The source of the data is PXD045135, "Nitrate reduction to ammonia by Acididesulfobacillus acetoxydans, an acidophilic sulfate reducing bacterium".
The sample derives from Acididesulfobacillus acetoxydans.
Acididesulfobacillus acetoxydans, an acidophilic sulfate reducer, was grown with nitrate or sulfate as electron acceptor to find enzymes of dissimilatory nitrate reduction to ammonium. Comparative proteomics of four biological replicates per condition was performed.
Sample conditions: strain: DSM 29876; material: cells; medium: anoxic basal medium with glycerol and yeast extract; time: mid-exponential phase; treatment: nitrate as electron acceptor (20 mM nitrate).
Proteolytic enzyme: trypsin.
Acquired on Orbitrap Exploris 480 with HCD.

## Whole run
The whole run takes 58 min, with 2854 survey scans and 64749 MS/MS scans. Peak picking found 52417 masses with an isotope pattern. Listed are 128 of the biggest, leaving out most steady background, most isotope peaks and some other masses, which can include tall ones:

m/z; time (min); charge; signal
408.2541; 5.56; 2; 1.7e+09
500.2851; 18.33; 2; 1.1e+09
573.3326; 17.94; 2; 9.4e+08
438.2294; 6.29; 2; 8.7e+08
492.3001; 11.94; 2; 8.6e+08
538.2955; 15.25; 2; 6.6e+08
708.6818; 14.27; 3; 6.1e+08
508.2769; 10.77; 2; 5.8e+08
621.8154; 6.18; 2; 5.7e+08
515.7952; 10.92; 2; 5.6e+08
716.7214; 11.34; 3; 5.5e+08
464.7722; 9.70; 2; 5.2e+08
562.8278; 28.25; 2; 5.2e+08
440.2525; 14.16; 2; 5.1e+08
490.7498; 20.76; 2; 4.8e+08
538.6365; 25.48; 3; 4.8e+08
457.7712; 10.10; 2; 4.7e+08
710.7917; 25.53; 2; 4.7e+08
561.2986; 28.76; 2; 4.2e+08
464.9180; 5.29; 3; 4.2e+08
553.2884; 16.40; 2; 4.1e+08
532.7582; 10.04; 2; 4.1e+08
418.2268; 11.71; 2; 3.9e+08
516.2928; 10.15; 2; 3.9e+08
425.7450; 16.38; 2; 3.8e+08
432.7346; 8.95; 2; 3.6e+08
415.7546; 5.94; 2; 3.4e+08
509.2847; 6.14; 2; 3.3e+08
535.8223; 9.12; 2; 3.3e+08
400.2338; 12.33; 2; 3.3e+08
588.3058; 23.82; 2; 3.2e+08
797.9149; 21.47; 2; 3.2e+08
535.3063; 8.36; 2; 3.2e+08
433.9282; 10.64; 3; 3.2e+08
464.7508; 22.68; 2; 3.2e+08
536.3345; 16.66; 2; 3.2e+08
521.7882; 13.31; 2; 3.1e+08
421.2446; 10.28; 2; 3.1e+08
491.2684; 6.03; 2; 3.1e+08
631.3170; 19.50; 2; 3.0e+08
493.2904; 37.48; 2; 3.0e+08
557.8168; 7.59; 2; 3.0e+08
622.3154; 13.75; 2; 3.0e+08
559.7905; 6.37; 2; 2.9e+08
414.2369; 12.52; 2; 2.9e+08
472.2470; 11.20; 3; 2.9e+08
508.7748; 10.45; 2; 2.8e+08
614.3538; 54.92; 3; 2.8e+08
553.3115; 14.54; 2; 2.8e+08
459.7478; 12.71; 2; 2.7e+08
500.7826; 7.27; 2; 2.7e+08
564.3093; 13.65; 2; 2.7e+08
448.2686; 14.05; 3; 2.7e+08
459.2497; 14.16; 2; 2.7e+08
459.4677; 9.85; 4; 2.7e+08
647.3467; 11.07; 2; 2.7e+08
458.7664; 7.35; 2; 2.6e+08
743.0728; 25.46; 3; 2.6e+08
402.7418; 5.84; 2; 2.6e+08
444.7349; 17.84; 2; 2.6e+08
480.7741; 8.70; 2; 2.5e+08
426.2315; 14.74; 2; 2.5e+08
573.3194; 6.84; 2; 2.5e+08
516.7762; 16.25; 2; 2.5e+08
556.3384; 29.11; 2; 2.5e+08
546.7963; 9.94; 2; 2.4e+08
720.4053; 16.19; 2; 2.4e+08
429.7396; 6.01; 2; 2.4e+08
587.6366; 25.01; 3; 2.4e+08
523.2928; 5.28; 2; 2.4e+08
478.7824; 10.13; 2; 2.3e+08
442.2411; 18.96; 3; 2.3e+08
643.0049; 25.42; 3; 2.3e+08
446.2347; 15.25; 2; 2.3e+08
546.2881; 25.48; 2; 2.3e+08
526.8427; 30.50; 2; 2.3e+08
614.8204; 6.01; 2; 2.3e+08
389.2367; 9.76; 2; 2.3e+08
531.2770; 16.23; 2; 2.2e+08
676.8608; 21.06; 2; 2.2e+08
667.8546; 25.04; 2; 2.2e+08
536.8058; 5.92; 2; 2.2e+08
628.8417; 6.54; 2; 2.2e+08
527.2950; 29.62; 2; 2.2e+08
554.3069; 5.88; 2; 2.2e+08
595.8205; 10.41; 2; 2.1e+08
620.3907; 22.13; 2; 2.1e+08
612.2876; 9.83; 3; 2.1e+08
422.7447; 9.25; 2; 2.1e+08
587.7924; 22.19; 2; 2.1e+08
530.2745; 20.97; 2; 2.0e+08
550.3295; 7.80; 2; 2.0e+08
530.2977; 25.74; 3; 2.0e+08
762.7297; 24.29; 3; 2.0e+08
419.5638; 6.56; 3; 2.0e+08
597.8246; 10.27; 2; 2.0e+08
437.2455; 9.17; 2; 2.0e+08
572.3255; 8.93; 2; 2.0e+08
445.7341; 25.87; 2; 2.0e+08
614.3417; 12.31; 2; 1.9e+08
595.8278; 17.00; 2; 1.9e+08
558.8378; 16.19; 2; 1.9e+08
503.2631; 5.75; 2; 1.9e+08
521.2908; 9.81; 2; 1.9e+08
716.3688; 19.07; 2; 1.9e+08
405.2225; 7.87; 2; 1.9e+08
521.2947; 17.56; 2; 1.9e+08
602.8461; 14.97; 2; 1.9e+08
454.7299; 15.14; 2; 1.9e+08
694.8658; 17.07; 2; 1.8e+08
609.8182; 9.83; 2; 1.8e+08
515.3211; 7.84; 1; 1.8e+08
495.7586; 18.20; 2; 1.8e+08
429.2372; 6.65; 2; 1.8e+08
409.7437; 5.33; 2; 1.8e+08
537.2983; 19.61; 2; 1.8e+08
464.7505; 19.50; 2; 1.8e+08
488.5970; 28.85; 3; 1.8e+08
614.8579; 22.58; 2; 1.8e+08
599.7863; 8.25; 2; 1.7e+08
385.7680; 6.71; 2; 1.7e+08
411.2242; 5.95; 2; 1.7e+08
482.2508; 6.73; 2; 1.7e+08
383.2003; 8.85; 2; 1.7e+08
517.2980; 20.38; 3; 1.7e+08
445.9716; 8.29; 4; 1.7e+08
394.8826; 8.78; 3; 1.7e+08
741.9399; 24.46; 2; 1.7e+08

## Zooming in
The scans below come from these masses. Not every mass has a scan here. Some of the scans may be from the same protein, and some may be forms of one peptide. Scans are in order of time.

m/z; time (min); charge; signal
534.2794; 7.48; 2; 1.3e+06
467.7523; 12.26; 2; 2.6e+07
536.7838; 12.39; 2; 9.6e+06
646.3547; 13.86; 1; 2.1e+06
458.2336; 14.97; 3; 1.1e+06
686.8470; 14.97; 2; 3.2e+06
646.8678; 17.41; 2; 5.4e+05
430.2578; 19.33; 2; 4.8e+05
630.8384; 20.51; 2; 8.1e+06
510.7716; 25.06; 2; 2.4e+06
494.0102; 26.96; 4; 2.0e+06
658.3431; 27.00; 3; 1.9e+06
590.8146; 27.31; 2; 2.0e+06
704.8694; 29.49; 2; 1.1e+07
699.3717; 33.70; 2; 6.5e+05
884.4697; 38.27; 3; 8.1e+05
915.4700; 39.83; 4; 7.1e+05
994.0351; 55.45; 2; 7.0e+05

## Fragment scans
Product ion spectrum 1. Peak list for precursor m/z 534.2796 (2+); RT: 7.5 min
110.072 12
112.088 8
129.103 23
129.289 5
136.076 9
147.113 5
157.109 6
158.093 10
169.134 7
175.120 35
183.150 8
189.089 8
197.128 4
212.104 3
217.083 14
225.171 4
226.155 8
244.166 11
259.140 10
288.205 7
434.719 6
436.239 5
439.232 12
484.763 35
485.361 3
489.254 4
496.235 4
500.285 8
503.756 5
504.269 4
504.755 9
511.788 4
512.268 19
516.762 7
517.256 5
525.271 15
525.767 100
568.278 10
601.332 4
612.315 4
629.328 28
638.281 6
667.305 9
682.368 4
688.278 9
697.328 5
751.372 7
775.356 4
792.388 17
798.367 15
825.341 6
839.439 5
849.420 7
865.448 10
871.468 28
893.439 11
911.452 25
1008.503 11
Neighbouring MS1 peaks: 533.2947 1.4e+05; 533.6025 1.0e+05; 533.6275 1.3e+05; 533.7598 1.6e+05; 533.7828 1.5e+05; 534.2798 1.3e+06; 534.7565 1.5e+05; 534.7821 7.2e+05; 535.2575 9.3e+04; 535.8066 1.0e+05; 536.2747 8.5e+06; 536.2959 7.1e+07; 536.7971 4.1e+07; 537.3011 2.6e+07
Marked peaks:
m/z 112.088: imm R-NH3
m/z 136.076: imm Y
m/z 157.109: y(1)-H2O
m/z 158.093: y(1)-NH3
m/z 175.120: y(1)
m/z 259.140: y(2)-NH3
m/z 439.232: y(3)
m/z 500.285: b(4)
m/z 525.271: parent-H2O++
m/z 525.767: parent-NH3++
m/z 568.278: y(4)
m/z 601.332: a(5)
m/z 629.328: b(5)
m/z 792.388: b(6)
m/z 798.367: y(6)
m/z 865.448: a(7)
m/z 893.439: b(7)
m/z 911.452: y(7)
Putative peptide: RLTEEYTR
Confidence: very strong, 99%
Source protein: tRNA 2-selenouridine synthase (DEACI_0381, A0A8S0XCI9)

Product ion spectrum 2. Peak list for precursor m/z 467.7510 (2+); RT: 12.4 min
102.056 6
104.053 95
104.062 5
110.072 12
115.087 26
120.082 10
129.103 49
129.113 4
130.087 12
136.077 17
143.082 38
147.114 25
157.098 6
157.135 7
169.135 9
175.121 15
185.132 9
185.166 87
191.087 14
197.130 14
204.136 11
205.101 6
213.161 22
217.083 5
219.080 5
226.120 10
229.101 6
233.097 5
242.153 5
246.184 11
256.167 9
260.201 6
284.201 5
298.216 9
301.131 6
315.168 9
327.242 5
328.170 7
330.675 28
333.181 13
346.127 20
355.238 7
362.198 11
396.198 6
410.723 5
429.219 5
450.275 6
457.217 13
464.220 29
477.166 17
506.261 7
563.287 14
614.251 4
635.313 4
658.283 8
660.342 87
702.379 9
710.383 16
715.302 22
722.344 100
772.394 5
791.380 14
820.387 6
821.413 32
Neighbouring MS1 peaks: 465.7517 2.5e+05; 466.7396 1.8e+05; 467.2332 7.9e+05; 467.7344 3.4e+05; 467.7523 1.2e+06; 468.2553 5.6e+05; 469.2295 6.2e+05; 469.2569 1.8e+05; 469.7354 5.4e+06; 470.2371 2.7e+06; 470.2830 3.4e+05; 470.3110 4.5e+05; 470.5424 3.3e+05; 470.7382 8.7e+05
Marked peaks:
m/z 102.056: imm E
m/z 104.053: imm M
m/z 129.103: y(1)-H2O
m/z 130.087: y(1)-NH3
m/z 147.114: y(1)
m/z 185.166: a(2)
m/z 213.161: b(2)
m/z 246.184: y(2)
m/z 346.127: int SEE
m/z 477.166: int SEEM
m/z 635.313: y(5)
m/z 722.344: y(6)
m/z 821.413: y(7)
Putative peptide: LVSEEMVK
Confidence: very strong, 99%
Source protein: Alanine dehydrogenase (DEACI_2540, A0A8S0WGR0)

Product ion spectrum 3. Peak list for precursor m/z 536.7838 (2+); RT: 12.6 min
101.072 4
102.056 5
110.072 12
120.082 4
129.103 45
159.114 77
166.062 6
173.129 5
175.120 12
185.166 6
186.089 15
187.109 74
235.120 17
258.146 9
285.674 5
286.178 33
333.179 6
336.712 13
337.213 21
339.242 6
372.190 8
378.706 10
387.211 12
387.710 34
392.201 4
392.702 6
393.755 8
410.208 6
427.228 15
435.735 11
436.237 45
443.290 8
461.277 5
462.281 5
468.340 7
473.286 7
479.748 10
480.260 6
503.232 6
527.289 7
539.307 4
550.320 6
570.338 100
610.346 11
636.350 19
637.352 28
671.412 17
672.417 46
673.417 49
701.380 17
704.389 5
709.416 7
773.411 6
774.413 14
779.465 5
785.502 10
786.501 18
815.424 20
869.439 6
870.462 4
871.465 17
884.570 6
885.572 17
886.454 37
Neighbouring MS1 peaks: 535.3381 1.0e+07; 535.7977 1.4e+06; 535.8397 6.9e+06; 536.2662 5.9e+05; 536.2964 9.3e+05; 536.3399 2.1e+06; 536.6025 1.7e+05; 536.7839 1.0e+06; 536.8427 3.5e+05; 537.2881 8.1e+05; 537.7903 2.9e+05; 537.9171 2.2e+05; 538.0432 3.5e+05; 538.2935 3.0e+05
Marked peaks:
m/z 159.114: a(2)
m/z 175.120: y(1)
m/z 187.109: b(2)
m/z 258.146: b(3)
m/z 285.674: y(6)++
m/z 372.190: b(4)
m/z 473.286: y(5)
m/z 503.232: b(5)
m/z 570.338: y(6)
m/z 701.380: y(7)
m/z 815.424: y(8)
m/z 869.439: y(9)-NH3
m/z 886.454: y(9)
Putative peptide: SVANMPGAVAR
Confidence: very strong, 99%
Source protein: Alanine dehydrogenase (DEACI_2540, A0A8S0WGR0)

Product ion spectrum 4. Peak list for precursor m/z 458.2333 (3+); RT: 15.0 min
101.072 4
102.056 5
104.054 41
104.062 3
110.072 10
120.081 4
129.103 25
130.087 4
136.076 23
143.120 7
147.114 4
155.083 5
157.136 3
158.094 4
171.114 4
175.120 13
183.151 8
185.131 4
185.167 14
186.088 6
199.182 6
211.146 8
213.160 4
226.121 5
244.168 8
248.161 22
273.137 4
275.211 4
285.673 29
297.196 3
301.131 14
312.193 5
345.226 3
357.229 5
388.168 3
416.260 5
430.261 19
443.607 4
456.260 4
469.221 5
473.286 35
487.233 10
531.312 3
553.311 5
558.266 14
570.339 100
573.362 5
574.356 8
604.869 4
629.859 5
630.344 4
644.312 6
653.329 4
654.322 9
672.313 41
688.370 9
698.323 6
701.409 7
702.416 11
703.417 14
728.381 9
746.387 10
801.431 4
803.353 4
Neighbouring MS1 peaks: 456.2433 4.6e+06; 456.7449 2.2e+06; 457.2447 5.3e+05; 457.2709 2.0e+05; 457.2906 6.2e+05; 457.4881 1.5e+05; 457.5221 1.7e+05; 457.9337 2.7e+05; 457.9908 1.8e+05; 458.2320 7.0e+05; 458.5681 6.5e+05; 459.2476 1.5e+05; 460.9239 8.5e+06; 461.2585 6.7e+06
Against scan 3, the neutral mass is about 300.13 Da heavier. Recurring here: that scan's y(1), y(5), y(6) and y(6)++. Shifted by that mass: that scan's b(2) to 487.233 (b(4) here), b(3) to 558.266 (b(5) here), b(4) to 672.313 (b(6) here), b(5) to 803.353 (b(7) here).
Marked peaks:
m/z 104.054: imm M
m/z 110.072: imm H
m/z 136.076: imm Y
m/z 143.120: int VA-CO
m/z 155.083: int PG
m/z 158.094: y(1)-NH3
m/z 171.114: int VA
m/z 175.120: y(1)
m/z 186.088: int AN
m/z 226.121: int PGA
m/z 273.137: a(2)
m/z 285.673: y(6)++
m/z 301.131: b(2)
m/z 345.226: y(3)
m/z 416.260: y(4)
m/z 456.260: y(5)-NH3
m/z 469.221: b(4)-H2O
m/z 473.286: y(5)
m/z 487.233: b(4)
m/z 553.311: y(6)-NH3
m/z 558.266: b(5)
m/z 570.339: y(6)
m/z 672.313: b(6)
m/z 803.353: b(7)
Putative peptide: HYSVANMPGAVAR
Confidence: very strong, 99%
Source protein: Alanine dehydrogenase (DEACI_2540, A0A8S0WGR0)

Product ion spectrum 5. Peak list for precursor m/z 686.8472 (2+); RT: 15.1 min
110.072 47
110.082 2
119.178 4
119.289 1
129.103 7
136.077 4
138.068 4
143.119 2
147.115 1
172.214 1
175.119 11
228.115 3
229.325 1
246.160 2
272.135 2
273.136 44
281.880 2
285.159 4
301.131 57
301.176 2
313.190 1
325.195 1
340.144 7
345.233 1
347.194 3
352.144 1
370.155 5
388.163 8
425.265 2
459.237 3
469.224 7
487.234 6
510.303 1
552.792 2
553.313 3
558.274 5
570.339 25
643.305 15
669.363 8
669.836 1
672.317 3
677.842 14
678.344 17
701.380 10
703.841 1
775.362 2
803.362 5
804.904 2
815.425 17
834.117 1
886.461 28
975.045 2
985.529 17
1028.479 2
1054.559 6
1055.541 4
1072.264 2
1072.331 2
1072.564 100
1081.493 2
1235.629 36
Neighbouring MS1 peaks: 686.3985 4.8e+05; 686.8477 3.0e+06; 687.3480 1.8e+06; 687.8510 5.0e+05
The same neutral mass as scan 4, in a different charge state and at about the same time. Recurring here: that scan's b(2), b(4), b(5), b(6), b(7), y(1), y(3) and y(6).
Marked peaks:
m/z 110.072: imm H
m/z 136.077: imm Y
m/z 175.119: y(1)
m/z 246.160: y(2)
m/z 273.136: a(2)
m/z 285.159: int VAN
m/z 301.131: b(2)
m/z 345.233: y(3)
m/z 370.155: b(3)-H2O
m/z 388.163: b(3)
m/z 459.237: a(4)
m/z 469.224: b(4)-H2O
m/z 487.234: b(4)
m/z 553.313: y(6)-NH3
m/z 558.274: b(5)
m/z 570.339: y(6)
m/z 672.317: b(6)
m/z 677.842: parent-H2O++
m/z 678.344: parent-NH3++
m/z 701.380: y(7)
m/z 775.362: a(7)
m/z 803.362: b(7)
m/z 815.425: y(8)
m/z 886.461: y(9)
m/z 985.529: y(10)
m/z 1028.479: b(10)
m/z 1054.559: y(11)-H2O
m/z 1055.541: y(11)-NH3
m/z 1072.564: y(11)
m/z 1235.629: y(12)
Putative peptide: HYSVANMPGAVAR
Confidence: very strong, 99%
Source protein: Alanine dehydrogenase (DEACI_2540, A0A8S0WGR0)

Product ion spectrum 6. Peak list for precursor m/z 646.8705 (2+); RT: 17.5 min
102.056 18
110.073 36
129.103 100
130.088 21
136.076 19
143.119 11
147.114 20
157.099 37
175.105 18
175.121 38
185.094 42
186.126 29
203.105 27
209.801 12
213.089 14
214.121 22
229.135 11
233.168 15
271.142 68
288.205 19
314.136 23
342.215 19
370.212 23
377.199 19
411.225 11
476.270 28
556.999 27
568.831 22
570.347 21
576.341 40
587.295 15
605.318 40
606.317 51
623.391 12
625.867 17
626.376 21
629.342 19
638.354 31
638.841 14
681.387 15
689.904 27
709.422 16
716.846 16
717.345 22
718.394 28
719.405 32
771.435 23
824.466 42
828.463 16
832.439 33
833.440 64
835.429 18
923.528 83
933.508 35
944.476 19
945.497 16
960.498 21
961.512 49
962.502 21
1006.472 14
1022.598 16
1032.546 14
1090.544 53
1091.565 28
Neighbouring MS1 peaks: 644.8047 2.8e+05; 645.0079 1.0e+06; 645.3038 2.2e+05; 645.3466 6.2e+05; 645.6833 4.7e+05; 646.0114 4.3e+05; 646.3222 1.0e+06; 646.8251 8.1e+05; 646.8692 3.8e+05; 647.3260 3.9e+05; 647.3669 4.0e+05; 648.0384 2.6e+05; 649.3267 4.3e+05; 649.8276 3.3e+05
Marked peaks:
m/z 129.103: a(2)
m/z 130.088: y(1)-NH3
m/z 136.076: imm Y
m/z 147.114: y(1)
m/z 157.099: b(2)
m/z 271.142: b(3)
m/z 342.215: a(4)
m/z 370.212: b(4)
m/z 411.225: y(3)
m/z 568.831: y(10)++
m/z 638.354: parent-NH3++
m/z 709.422: y(6)
m/z 824.466: y(7)
m/z 923.528: y(8)
m/z 1022.598: y(9)
Putative peptide: GVNVVN(deam)GKLTYK
Confidence: very strong, 98%
Source protein: Alanine dehydrogenase (DEACI_2540, A0A8S0WGR0)

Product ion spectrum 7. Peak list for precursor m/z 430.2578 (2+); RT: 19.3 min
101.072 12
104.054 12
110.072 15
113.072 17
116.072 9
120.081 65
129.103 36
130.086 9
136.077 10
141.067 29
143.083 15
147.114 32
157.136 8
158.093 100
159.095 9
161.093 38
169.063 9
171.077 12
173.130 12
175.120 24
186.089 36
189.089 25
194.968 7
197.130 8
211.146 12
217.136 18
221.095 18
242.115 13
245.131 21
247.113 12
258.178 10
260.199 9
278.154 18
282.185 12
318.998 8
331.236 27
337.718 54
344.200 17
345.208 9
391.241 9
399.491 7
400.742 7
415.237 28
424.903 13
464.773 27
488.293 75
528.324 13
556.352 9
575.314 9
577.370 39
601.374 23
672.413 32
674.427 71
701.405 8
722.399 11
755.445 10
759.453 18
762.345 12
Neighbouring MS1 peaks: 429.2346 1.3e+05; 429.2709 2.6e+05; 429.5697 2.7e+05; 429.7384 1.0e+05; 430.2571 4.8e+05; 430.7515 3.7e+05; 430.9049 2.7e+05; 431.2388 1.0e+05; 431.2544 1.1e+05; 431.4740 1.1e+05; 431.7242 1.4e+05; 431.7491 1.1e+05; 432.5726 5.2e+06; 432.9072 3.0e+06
Marked peaks:
m/z 120.081: imm F
m/z 129.103: y(1)-H2O
m/z 130.086: y(1)-NH3
m/z 147.114: y(1)
m/z 158.093: a(2)
m/z 159.095: a(2) 13C
m/z 169.063: b(2)-NH3
m/z 186.089: b(2)
m/z 260.199: y(2)
m/z 331.236: y(3)
m/z 337.718: y(6)++
m/z 344.200: int PFV
m/z 415.237: int APFV
m/z 528.324: int PFVAL
m/z 577.370: y(5)
m/z 674.427: y(6)
Putative peptide: NAPFVALK
Confidence: very strong, 98%
Source protein: Glucose-1-phosphate adenylyltransferase (DEACI_0809, A0A8S0WHL3)
Probably co-isolated: TSALPLMK, 2+, precursor 430.75. Ions: b(2) 189.089, y(2) 278.154, y(3) 391.241, y(4) 488.293, y(5) 601.374, y(6) 672.413, y(7) 759.453

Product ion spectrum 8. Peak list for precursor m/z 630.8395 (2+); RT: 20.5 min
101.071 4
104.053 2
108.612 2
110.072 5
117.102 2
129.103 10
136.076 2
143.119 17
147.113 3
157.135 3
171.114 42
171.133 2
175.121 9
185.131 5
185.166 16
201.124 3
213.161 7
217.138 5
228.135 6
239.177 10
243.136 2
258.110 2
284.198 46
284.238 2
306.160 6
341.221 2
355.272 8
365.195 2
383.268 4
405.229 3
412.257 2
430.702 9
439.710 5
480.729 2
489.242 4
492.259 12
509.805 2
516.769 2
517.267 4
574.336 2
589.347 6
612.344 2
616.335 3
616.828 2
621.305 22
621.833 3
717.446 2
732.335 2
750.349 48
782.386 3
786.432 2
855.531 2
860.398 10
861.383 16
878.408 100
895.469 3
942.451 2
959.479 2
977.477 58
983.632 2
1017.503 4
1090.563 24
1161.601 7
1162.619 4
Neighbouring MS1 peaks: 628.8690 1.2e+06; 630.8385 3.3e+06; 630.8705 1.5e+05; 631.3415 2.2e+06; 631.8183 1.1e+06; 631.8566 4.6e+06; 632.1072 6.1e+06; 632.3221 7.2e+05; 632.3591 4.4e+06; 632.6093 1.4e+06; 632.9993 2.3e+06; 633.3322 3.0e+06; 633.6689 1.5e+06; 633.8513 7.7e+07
Marked peaks:
m/z 101.071: imm Q
m/z 104.053: imm M
m/z 143.119: a(2)
m/z 157.135: int AL-CO
m/z 171.114: b(2)
m/z 175.121: y(1)
m/z 185.131: int AL
m/z 185.166: int LV-CO
m/z 213.161: int LV
m/z 228.135: int VQ
m/z 258.110: int QE
m/z 284.198: b(3)
m/z 306.160: y(2)
m/z 341.221: int LVQ
m/z 355.272: a(4)
m/z 383.268: b(4)
m/z 405.229: y(3)
m/z 412.257: int ALVQ
m/z 430.702: y(7)-H2O++
m/z 439.710: y(7)++
m/z 480.729: y(8)-NH3++
m/z 489.242: y(8)++
m/z 492.259: y(4)
m/z 621.305: y(5)
m/z 621.833: parent-H2O++
m/z 732.335: y(6)-H2O
m/z 750.349: y(6)
m/z 860.398: y(7)-H2O
m/z 861.383: y(7)-NH3
m/z 878.408: y(7)
m/z 977.477: y(8)
m/z 1090.563: y(9)
m/z 1161.601: y(10)
Putative peptide: VALVQEESVMR
Confidence: very strong, 99%
Source protein: Aminotransferase (DEACI_0361, A0A8S0XCI3)

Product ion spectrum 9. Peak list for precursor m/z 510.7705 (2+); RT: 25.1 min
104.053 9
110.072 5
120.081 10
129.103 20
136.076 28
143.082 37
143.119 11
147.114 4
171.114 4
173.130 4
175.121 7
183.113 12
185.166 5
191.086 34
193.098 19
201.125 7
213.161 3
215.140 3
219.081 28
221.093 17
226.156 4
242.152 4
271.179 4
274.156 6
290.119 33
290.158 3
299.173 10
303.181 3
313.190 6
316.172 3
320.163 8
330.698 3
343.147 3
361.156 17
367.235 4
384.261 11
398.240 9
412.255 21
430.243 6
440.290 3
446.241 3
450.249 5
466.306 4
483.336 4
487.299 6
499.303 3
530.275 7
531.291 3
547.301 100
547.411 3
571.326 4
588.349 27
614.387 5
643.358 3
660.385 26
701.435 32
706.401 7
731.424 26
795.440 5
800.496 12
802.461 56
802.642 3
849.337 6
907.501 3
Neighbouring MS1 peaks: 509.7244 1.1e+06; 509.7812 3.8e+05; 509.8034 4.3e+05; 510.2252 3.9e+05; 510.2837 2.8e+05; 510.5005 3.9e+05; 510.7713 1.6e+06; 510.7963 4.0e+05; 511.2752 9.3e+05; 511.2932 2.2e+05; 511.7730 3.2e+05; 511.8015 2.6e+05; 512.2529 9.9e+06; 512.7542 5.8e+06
Marked peaks:
m/z 104.053: imm M
m/z 120.081: imm F
m/z 143.082: int AA
m/z 175.121: y(1)
m/z 191.086: a(2)
m/z 219.081: b(2)
m/z 274.156: y(5)++
m/z 290.119: b(3)
m/z 303.181: y(3)
m/z 330.698: y(6)++
m/z 343.147: b(4)-H2O
m/z 361.156: b(4)
m/z 450.249: y(4)
m/z 530.275: y(5)-NH3
m/z 547.301: y(5)
m/z 643.358: y(6)-NH3
m/z 660.385: y(6)
m/z 731.424: y(7)
m/z 802.461: y(8)
Putative peptide: SMAALPFAGR
Confidence: very strong, 99%
Source protein: Glucose-1-phosphate adenylyltransferase (DEACI_0809, A0A8S0WHL3)
Probably co-isolated: GYVLTLQAR, 2+, precursor 510.80. Ions: b(2) 221.093, b(3) 320.163, y(4) 487.299, y(5) 588.349, y(6) 701.435

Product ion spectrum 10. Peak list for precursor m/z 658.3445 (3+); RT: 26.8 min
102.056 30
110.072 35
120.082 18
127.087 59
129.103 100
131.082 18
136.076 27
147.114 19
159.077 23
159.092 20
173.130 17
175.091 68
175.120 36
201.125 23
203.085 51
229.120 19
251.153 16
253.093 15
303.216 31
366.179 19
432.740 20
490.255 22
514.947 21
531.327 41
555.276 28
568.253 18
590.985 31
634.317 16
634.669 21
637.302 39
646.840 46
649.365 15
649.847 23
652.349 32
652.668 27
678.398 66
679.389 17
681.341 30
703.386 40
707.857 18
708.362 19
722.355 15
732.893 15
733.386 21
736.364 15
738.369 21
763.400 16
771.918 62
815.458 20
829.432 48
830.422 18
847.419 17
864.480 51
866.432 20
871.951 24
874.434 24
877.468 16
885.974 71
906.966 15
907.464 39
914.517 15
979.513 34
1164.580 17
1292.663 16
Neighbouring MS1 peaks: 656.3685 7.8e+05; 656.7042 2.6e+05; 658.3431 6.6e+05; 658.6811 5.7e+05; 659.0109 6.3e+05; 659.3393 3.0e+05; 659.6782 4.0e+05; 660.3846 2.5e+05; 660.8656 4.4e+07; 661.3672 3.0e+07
Marked peaks:
m/z 110.072: imm H
m/z 120.082: imm F
m/z 129.103: y(1)-H2O
m/z 147.114: y(1)
m/z 159.092: imm W
m/z 175.091: a(2)
m/z 201.125: int LD-CO
m/z 203.085: b(2)
m/z 229.120: int LD
m/z 251.153: int HL
m/z 253.093: int DH
m/z 303.216: y(2)
m/z 366.179: int LDH
m/z 432.740: y(6)++
m/z 490.255: y(7)++
m/z 531.327: y(4)
m/z 555.276: b(11)++
m/z 568.253: b(5)
m/z 590.985: y(15)+++
m/z 634.669: y(16)+++
m/z 646.840: y(11)++
m/z 652.349: parent-H2O+++
m/z 652.668: parent-NH3+++
m/z 678.398: y(5)
m/z 681.341: b(6)
m/z 703.386: y(12)++
m/z 738.369: b(7)
m/z 763.400: y(13)-NH3++
m/z 771.918: y(13)++
m/z 829.432: y(14)++
m/z 864.480: y(6)
m/z 866.432: b(9)
m/z 877.468: y(15)-NH3++
m/z 885.974: y(15)++
m/z 979.513: y(7)
Putative peptide: AMLDHLGAGKDWFLDRK
Confidence: very strong, 99%
Source protein: Glucose-1-phosphate adenylyltransferase (DEACI_0809, A0A8S0WHL3)

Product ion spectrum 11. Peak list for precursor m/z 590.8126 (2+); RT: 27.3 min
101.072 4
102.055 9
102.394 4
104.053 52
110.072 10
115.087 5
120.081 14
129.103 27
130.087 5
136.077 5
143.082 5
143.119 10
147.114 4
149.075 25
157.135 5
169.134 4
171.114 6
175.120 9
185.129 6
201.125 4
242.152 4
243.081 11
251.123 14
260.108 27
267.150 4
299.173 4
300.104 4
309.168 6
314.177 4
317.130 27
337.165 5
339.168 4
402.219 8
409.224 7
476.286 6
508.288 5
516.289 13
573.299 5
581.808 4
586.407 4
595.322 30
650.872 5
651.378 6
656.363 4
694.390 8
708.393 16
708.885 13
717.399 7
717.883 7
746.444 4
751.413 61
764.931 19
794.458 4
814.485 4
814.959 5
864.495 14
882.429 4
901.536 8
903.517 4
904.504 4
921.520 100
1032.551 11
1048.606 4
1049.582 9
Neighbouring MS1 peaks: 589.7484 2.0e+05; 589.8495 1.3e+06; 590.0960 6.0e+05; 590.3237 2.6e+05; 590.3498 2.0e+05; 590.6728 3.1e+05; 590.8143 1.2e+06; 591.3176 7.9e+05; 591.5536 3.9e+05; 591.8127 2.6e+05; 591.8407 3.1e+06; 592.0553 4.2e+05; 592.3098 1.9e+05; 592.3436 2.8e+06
Marked peaks:
m/z 101.072: imm Q
m/z 104.053: imm M
m/z 120.081: imm F
m/z 143.119: int GL-CO
m/z 171.114: int GL
m/z 175.120: y(1)
m/z 243.081: b(2)-NH3
m/z 260.108: b(2)
m/z 299.173: int QGL
m/z 300.104: b(3)-NH3
m/z 317.130: b(3)
m/z 409.224: y(3)
m/z 508.288: y(4)
m/z 516.289: y(10)-H2O++
m/z 581.808: parent-H2O++
m/z 595.322: y(5)
m/z 694.390: y(6)
m/z 751.413: y(7)
m/z 864.495: y(8)
m/z 903.517: y(9)-H2O
m/z 921.520: y(9)
m/z 1032.551: y(10)-NH3
m/z 1049.582: y(10)
Putative peptide: MQGLGVSVFSR
Confidence: very strong, 99%
Source protein: Aminotransferase (DEACI_0361, A0A8S0XCI3)

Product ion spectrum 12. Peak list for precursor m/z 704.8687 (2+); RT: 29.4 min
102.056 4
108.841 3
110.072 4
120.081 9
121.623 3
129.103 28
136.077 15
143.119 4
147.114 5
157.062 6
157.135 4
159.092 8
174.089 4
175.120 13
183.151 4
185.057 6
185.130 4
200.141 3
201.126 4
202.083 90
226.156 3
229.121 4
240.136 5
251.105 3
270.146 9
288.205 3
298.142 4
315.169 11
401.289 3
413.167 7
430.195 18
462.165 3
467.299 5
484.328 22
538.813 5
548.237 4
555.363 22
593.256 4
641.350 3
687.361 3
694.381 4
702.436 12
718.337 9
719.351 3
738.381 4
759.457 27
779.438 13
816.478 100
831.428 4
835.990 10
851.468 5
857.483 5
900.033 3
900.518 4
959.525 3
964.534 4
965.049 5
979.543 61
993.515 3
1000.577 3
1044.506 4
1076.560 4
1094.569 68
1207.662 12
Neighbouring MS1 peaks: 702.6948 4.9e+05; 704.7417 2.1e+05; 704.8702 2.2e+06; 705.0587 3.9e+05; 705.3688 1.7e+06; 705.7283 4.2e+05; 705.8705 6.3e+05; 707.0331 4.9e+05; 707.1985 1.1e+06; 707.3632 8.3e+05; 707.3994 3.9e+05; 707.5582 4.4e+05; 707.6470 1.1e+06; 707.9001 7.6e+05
Marked peaks:
m/z 120.081: imm F
m/z 136.077: imm Y
m/z 174.089: a(2)
m/z 175.120: y(1)
m/z 185.057: b(2)-NH3
m/z 201.126: int ID-CO
m/z 202.083: b(2)
m/z 229.121: int ID
m/z 288.205: y(2)
m/z 298.142: b(3)-NH3
m/z 315.169: b(3)
m/z 413.167: b(4)-NH3
m/z 430.195: b(4)
m/z 467.299: y(4)-NH3
m/z 484.328: y(4)
m/z 555.363: y(5)
m/z 593.256: b(5)
m/z 702.436: y(6)
m/z 759.457: y(7)
m/z 816.478: y(8)
m/z 979.543: y(9)
m/z 1076.560: y(10)-H2O
m/z 1094.569: y(10)
m/z 1207.662: y(11)
Putative peptide: SNIDYGGFAPVLR
Confidence: very strong, 99%
Source protein: Aminotransferase (DEACI_0361, A0A8S0XCI3)

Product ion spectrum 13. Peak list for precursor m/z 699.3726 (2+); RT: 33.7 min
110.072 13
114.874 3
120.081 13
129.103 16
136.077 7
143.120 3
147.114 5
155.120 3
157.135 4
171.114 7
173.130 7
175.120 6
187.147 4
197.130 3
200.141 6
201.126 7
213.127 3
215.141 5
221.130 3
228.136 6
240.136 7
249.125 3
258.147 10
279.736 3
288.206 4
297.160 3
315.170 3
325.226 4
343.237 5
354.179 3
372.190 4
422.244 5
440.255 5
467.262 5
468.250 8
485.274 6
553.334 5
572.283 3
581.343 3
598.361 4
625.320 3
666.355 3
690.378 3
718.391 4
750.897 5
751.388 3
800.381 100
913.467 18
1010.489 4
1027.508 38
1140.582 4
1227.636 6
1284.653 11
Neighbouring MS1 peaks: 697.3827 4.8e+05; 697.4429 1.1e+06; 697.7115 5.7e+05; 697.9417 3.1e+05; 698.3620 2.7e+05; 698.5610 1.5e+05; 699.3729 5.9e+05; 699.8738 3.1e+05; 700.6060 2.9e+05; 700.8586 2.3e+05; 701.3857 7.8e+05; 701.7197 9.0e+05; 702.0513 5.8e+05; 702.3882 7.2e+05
Marked peaks:
m/z 120.081: imm F
m/z 136.077: imm Y
m/z 143.120: a(2)
m/z 171.114: b(2)
m/z 173.130: int SI-CO
m/z 175.120: y(1)
m/z 200.141: int IN-CO
m/z 201.126: int SI
m/z 228.136: int IN
m/z 240.136: b(3)-H2O
m/z 258.147: b(3)
m/z 297.160: int SIN-H2O
m/z 315.170: int SIN
m/z 372.190: int GSIN
m/z 467.262: b(5)-H2O
m/z 468.250: b(5)-NH3
m/z 485.274: b(5)
m/z 572.283: y(4)
m/z 581.343: b(6)-NH3
m/z 598.361: b(6)
m/z 800.381: y(6)
m/z 913.467: y(7)
m/z 1010.489: y(8)-NH3
m/z 1027.508: y(8)
m/z 1140.582: y(9)
m/z 1227.636: y(10)
m/z 1284.653: y(11)
Putative peptide: IGSINLPMSFYR
Confidence: very strong, 99%
Source protein: tRNA 2-selenouridine synthase (DEACI_0381, A0A8S0XCI9)

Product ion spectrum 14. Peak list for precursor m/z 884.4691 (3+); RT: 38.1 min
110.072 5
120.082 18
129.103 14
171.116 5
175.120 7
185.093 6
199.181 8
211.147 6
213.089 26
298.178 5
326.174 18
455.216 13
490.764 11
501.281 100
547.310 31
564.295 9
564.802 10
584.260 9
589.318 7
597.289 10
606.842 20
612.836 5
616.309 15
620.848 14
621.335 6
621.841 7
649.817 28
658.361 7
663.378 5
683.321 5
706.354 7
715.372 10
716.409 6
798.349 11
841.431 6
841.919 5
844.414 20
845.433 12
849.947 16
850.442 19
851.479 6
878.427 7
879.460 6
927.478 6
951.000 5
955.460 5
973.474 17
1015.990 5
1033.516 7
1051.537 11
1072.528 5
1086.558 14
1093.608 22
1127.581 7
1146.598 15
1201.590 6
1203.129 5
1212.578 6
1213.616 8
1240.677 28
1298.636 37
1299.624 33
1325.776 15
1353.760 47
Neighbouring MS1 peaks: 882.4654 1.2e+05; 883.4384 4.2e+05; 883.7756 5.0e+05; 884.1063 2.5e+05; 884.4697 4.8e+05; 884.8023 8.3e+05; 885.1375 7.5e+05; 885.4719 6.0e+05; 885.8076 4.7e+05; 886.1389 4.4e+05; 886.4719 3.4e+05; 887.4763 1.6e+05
Marked peaks:
m/z 120.082: imm F
m/z 175.120: y(1)
m/z 185.093: int PD-CO
m/z 211.147: b(2)
m/z 213.089: int PD
m/z 326.174: int LPD
m/z 455.216: int PDLE
m/z 501.281: y(5)
m/z 547.310: b(10)++
m/z 584.260: int PDLEE
m/z 616.309: y(6)
m/z 620.848: b(11)++
m/z 649.817: y(12)++
m/z 706.354: y(13)++
m/z 715.372: y(7)
m/z 844.414: y(8)
m/z 955.460: y(9)-H2O
m/z 973.474: y(9)
m/z 1072.528: y(19)++
m/z 1086.558: y(10)
m/z 1093.608: b(10)
m/z 1201.590: y(11)
m/z 1240.677: b(11)
m/z 1298.636: y(12)
m/z 1325.776: a(12)
m/z 1353.760: b(12)
Putative peptide: IPLALRAENDFLPDLEEVDPGTAR
Confidence: very strong, 99%
Source protein: Aminotransferase (DEACI_0361, A0A8S0XCI3)

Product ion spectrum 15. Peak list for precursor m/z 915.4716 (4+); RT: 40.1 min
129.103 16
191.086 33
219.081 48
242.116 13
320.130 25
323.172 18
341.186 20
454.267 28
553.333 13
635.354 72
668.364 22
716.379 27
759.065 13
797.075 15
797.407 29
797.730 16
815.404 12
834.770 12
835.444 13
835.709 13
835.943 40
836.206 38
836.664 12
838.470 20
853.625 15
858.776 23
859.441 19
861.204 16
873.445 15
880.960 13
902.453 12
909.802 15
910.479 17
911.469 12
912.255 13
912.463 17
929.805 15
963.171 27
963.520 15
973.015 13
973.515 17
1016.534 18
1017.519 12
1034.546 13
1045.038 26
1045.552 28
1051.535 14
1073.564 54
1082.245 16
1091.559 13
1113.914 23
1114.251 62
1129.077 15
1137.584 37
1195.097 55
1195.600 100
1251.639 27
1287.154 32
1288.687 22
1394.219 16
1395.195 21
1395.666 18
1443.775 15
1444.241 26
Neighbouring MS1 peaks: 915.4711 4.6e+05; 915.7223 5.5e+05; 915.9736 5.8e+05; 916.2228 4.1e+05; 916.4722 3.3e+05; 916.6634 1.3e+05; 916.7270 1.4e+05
Marked peaks:
m/z 191.086: a(2)
m/z 219.081: b(2)
m/z 242.116: int PGS
m/z 320.130: b(3)
m/z 341.186: int PGSV
m/z 454.267: int PGSVI
m/z 635.354: y(5)
m/z 716.379: y(12)++
m/z 797.075: y(22)+++
m/z 797.407: y(22)+++ 13C
m/z 834.770: y(23)+++
m/z 880.960: y(15)++
m/z 929.805: y(26)+++
m/z 973.015: y(17)++
m/z 973.515: y(17)++ 13C
m/z 1016.534: y(18)++
m/z 1045.038: y(19)++
m/z 1073.564: y(20)++
m/z 1113.914: y(32)+++
m/z 1114.251: y(32)+++ 13C
m/z 1129.077: y(21)-NH3++
m/z 1137.584: y(21)++
m/z 1195.097: y(22)++
m/z 1195.600: y(22)++ 13C
m/z 1251.639: y(23)++
m/z 1287.154: y(24)++
m/z 1394.219: y(26)++
Putative peptide: SMTPGSVIVDVAIDQGGSIATIDRVTTHSDPVYTR
Confidence: strong, 90%
Source protein: Alanine dehydrogenase (DEACI_2540, A0A8S0WGR0)

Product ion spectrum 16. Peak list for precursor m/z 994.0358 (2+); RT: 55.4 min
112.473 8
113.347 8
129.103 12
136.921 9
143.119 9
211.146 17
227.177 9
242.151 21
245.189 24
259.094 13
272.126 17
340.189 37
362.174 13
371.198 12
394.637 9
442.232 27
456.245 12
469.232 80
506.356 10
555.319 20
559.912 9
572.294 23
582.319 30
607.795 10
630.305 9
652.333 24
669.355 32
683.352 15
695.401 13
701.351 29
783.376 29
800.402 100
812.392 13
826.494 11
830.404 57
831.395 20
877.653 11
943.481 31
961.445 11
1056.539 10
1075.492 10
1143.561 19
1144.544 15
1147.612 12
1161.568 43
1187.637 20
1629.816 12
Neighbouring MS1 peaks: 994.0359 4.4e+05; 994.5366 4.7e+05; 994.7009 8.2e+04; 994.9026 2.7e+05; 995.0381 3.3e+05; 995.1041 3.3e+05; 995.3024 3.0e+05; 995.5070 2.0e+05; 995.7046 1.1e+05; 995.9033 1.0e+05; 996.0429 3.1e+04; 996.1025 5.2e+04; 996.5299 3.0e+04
Marked peaks:
m/z 143.119: a(2)
m/z 211.146: int PL
m/z 227.177: y(2)-H2O
m/z 242.151: b(3)
m/z 245.189: y(2)
m/z 259.094: int EE
m/z 272.126: int AEA
m/z 340.189: int PLE
m/z 362.174: int PYT
m/z 371.198: b(4)
m/z 442.232: b(5)
m/z 469.232: int PLEE
m/z 555.319: b(6)
m/z 582.319: int PLEEI
m/z 652.333: b(7)-NH3
m/z 669.355: b(7)
m/z 695.401: int PLEEIL
m/z 701.351: int PYTPLE
m/z 783.376: b(8)-NH3
m/z 800.402: b(8)
m/z 826.494: y(7)
m/z 1143.561: b(11)-H2O
m/z 1144.544: b(11)-NH3
m/z 1161.568: b(11)
m/z 1629.816: b(15)
Putative peptide: AVAEALNMPYTPLEEILL
Confidence: strong, 90%
Source protein: Alanine dehydrogenase (DEACI_2540, A0A8S0WGR0)

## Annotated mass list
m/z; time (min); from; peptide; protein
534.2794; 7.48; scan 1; RLTEEYTR; tRNA 2-selenouridine synthase (A0A8S0XCI9)
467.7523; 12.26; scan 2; LVSEEMVK; Alanine dehydrogenase (A0A8S0WGR0)
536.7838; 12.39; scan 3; SVANMPGAVAR; Alanine dehydrogenase (A0A8S0WGR0)
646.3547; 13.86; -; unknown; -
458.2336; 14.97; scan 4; HYSVANMPGAVAR; Alanine dehydrogenase (A0A8S0WGR0)
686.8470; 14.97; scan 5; HYSVANMPGAVAR; Alanine dehydrogenase (A0A8S0WGR0)
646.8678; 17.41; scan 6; GVNVVN(deam)GKLTYK; Alanine dehydrogenase (A0A8S0WGR0)
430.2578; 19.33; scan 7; NAPFVALK; Glucose-1-phosphate adenylyltransferase (A0A8S0WHL3)
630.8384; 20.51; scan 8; VALVQEESVMR; Aminotransferase (A0A8S0XCI3)
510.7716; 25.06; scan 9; SMAALPFAGR; Glucose-1-phosphate adenylyltransferase (A0A8S0WHL3)
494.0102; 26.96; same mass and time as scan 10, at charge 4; AMLDHLGAGKDWFLDRK; Glucose-1-phosphate adenylyltransferase (A0A8S0WHL3)
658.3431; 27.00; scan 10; AMLDHLGAGKDWFLDRK; Glucose-1-phosphate adenylyltransferase (A0A8S0WHL3)
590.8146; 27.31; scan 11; MQGLGVSVFSR; Aminotransferase (A0A8S0XCI3)
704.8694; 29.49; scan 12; SNIDYGGFAPVLR; Aminotransferase (A0A8S0XCI3)
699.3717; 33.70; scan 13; IGSINLPMSFYR; tRNA 2-selenouridine synthase (A0A8S0XCI9)
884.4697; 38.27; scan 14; IPLALRAENDFLPDLEEVDPGTAR; Aminotransferase (A0A8S0XCI3)
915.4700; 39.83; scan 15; SMTPGSVIVDVAIDQGGSIATIDRVTTHSDPVYTR; Alanine dehydrogenase (A0A8S0WGR0)
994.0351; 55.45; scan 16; AVAEALNMPYTPLEEILL; Alanine dehydrogenase (A0A8S0WGR0)

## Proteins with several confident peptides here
- Scans 1 and 13: 2 peptides of tRNA 2-selenouridine synthase (DEACI_0381, A0A8S0XCI9). These scans cover residues 219-230 and 250-257 of its 352 residues.
- Scans 2, 3, 4, 5, 6, 15 and 16: 6 peptides of Alanine dehydrogenase (DEACI_2540, A0A8S0WGR0). These scans cover residues 248-290, 295-307 and 342-371 of its 371 residues.
- Scans 7, 9 and 10: 3 peptides of Glucose-1-phosphate adenylyltransferase (DEACI_0809, A0A8S0WHL3). These scans cover residues 25-34, 63-79 and 371-378 of its 382 residues.
- Scans 8, 11, 12 and 14: 4 peptides of Aminotransferase (DEACI_0361, A0A8S0XCI3). These scans cover residues 6-16, 140-163, 264-276 and 367-377 of its 391 residues.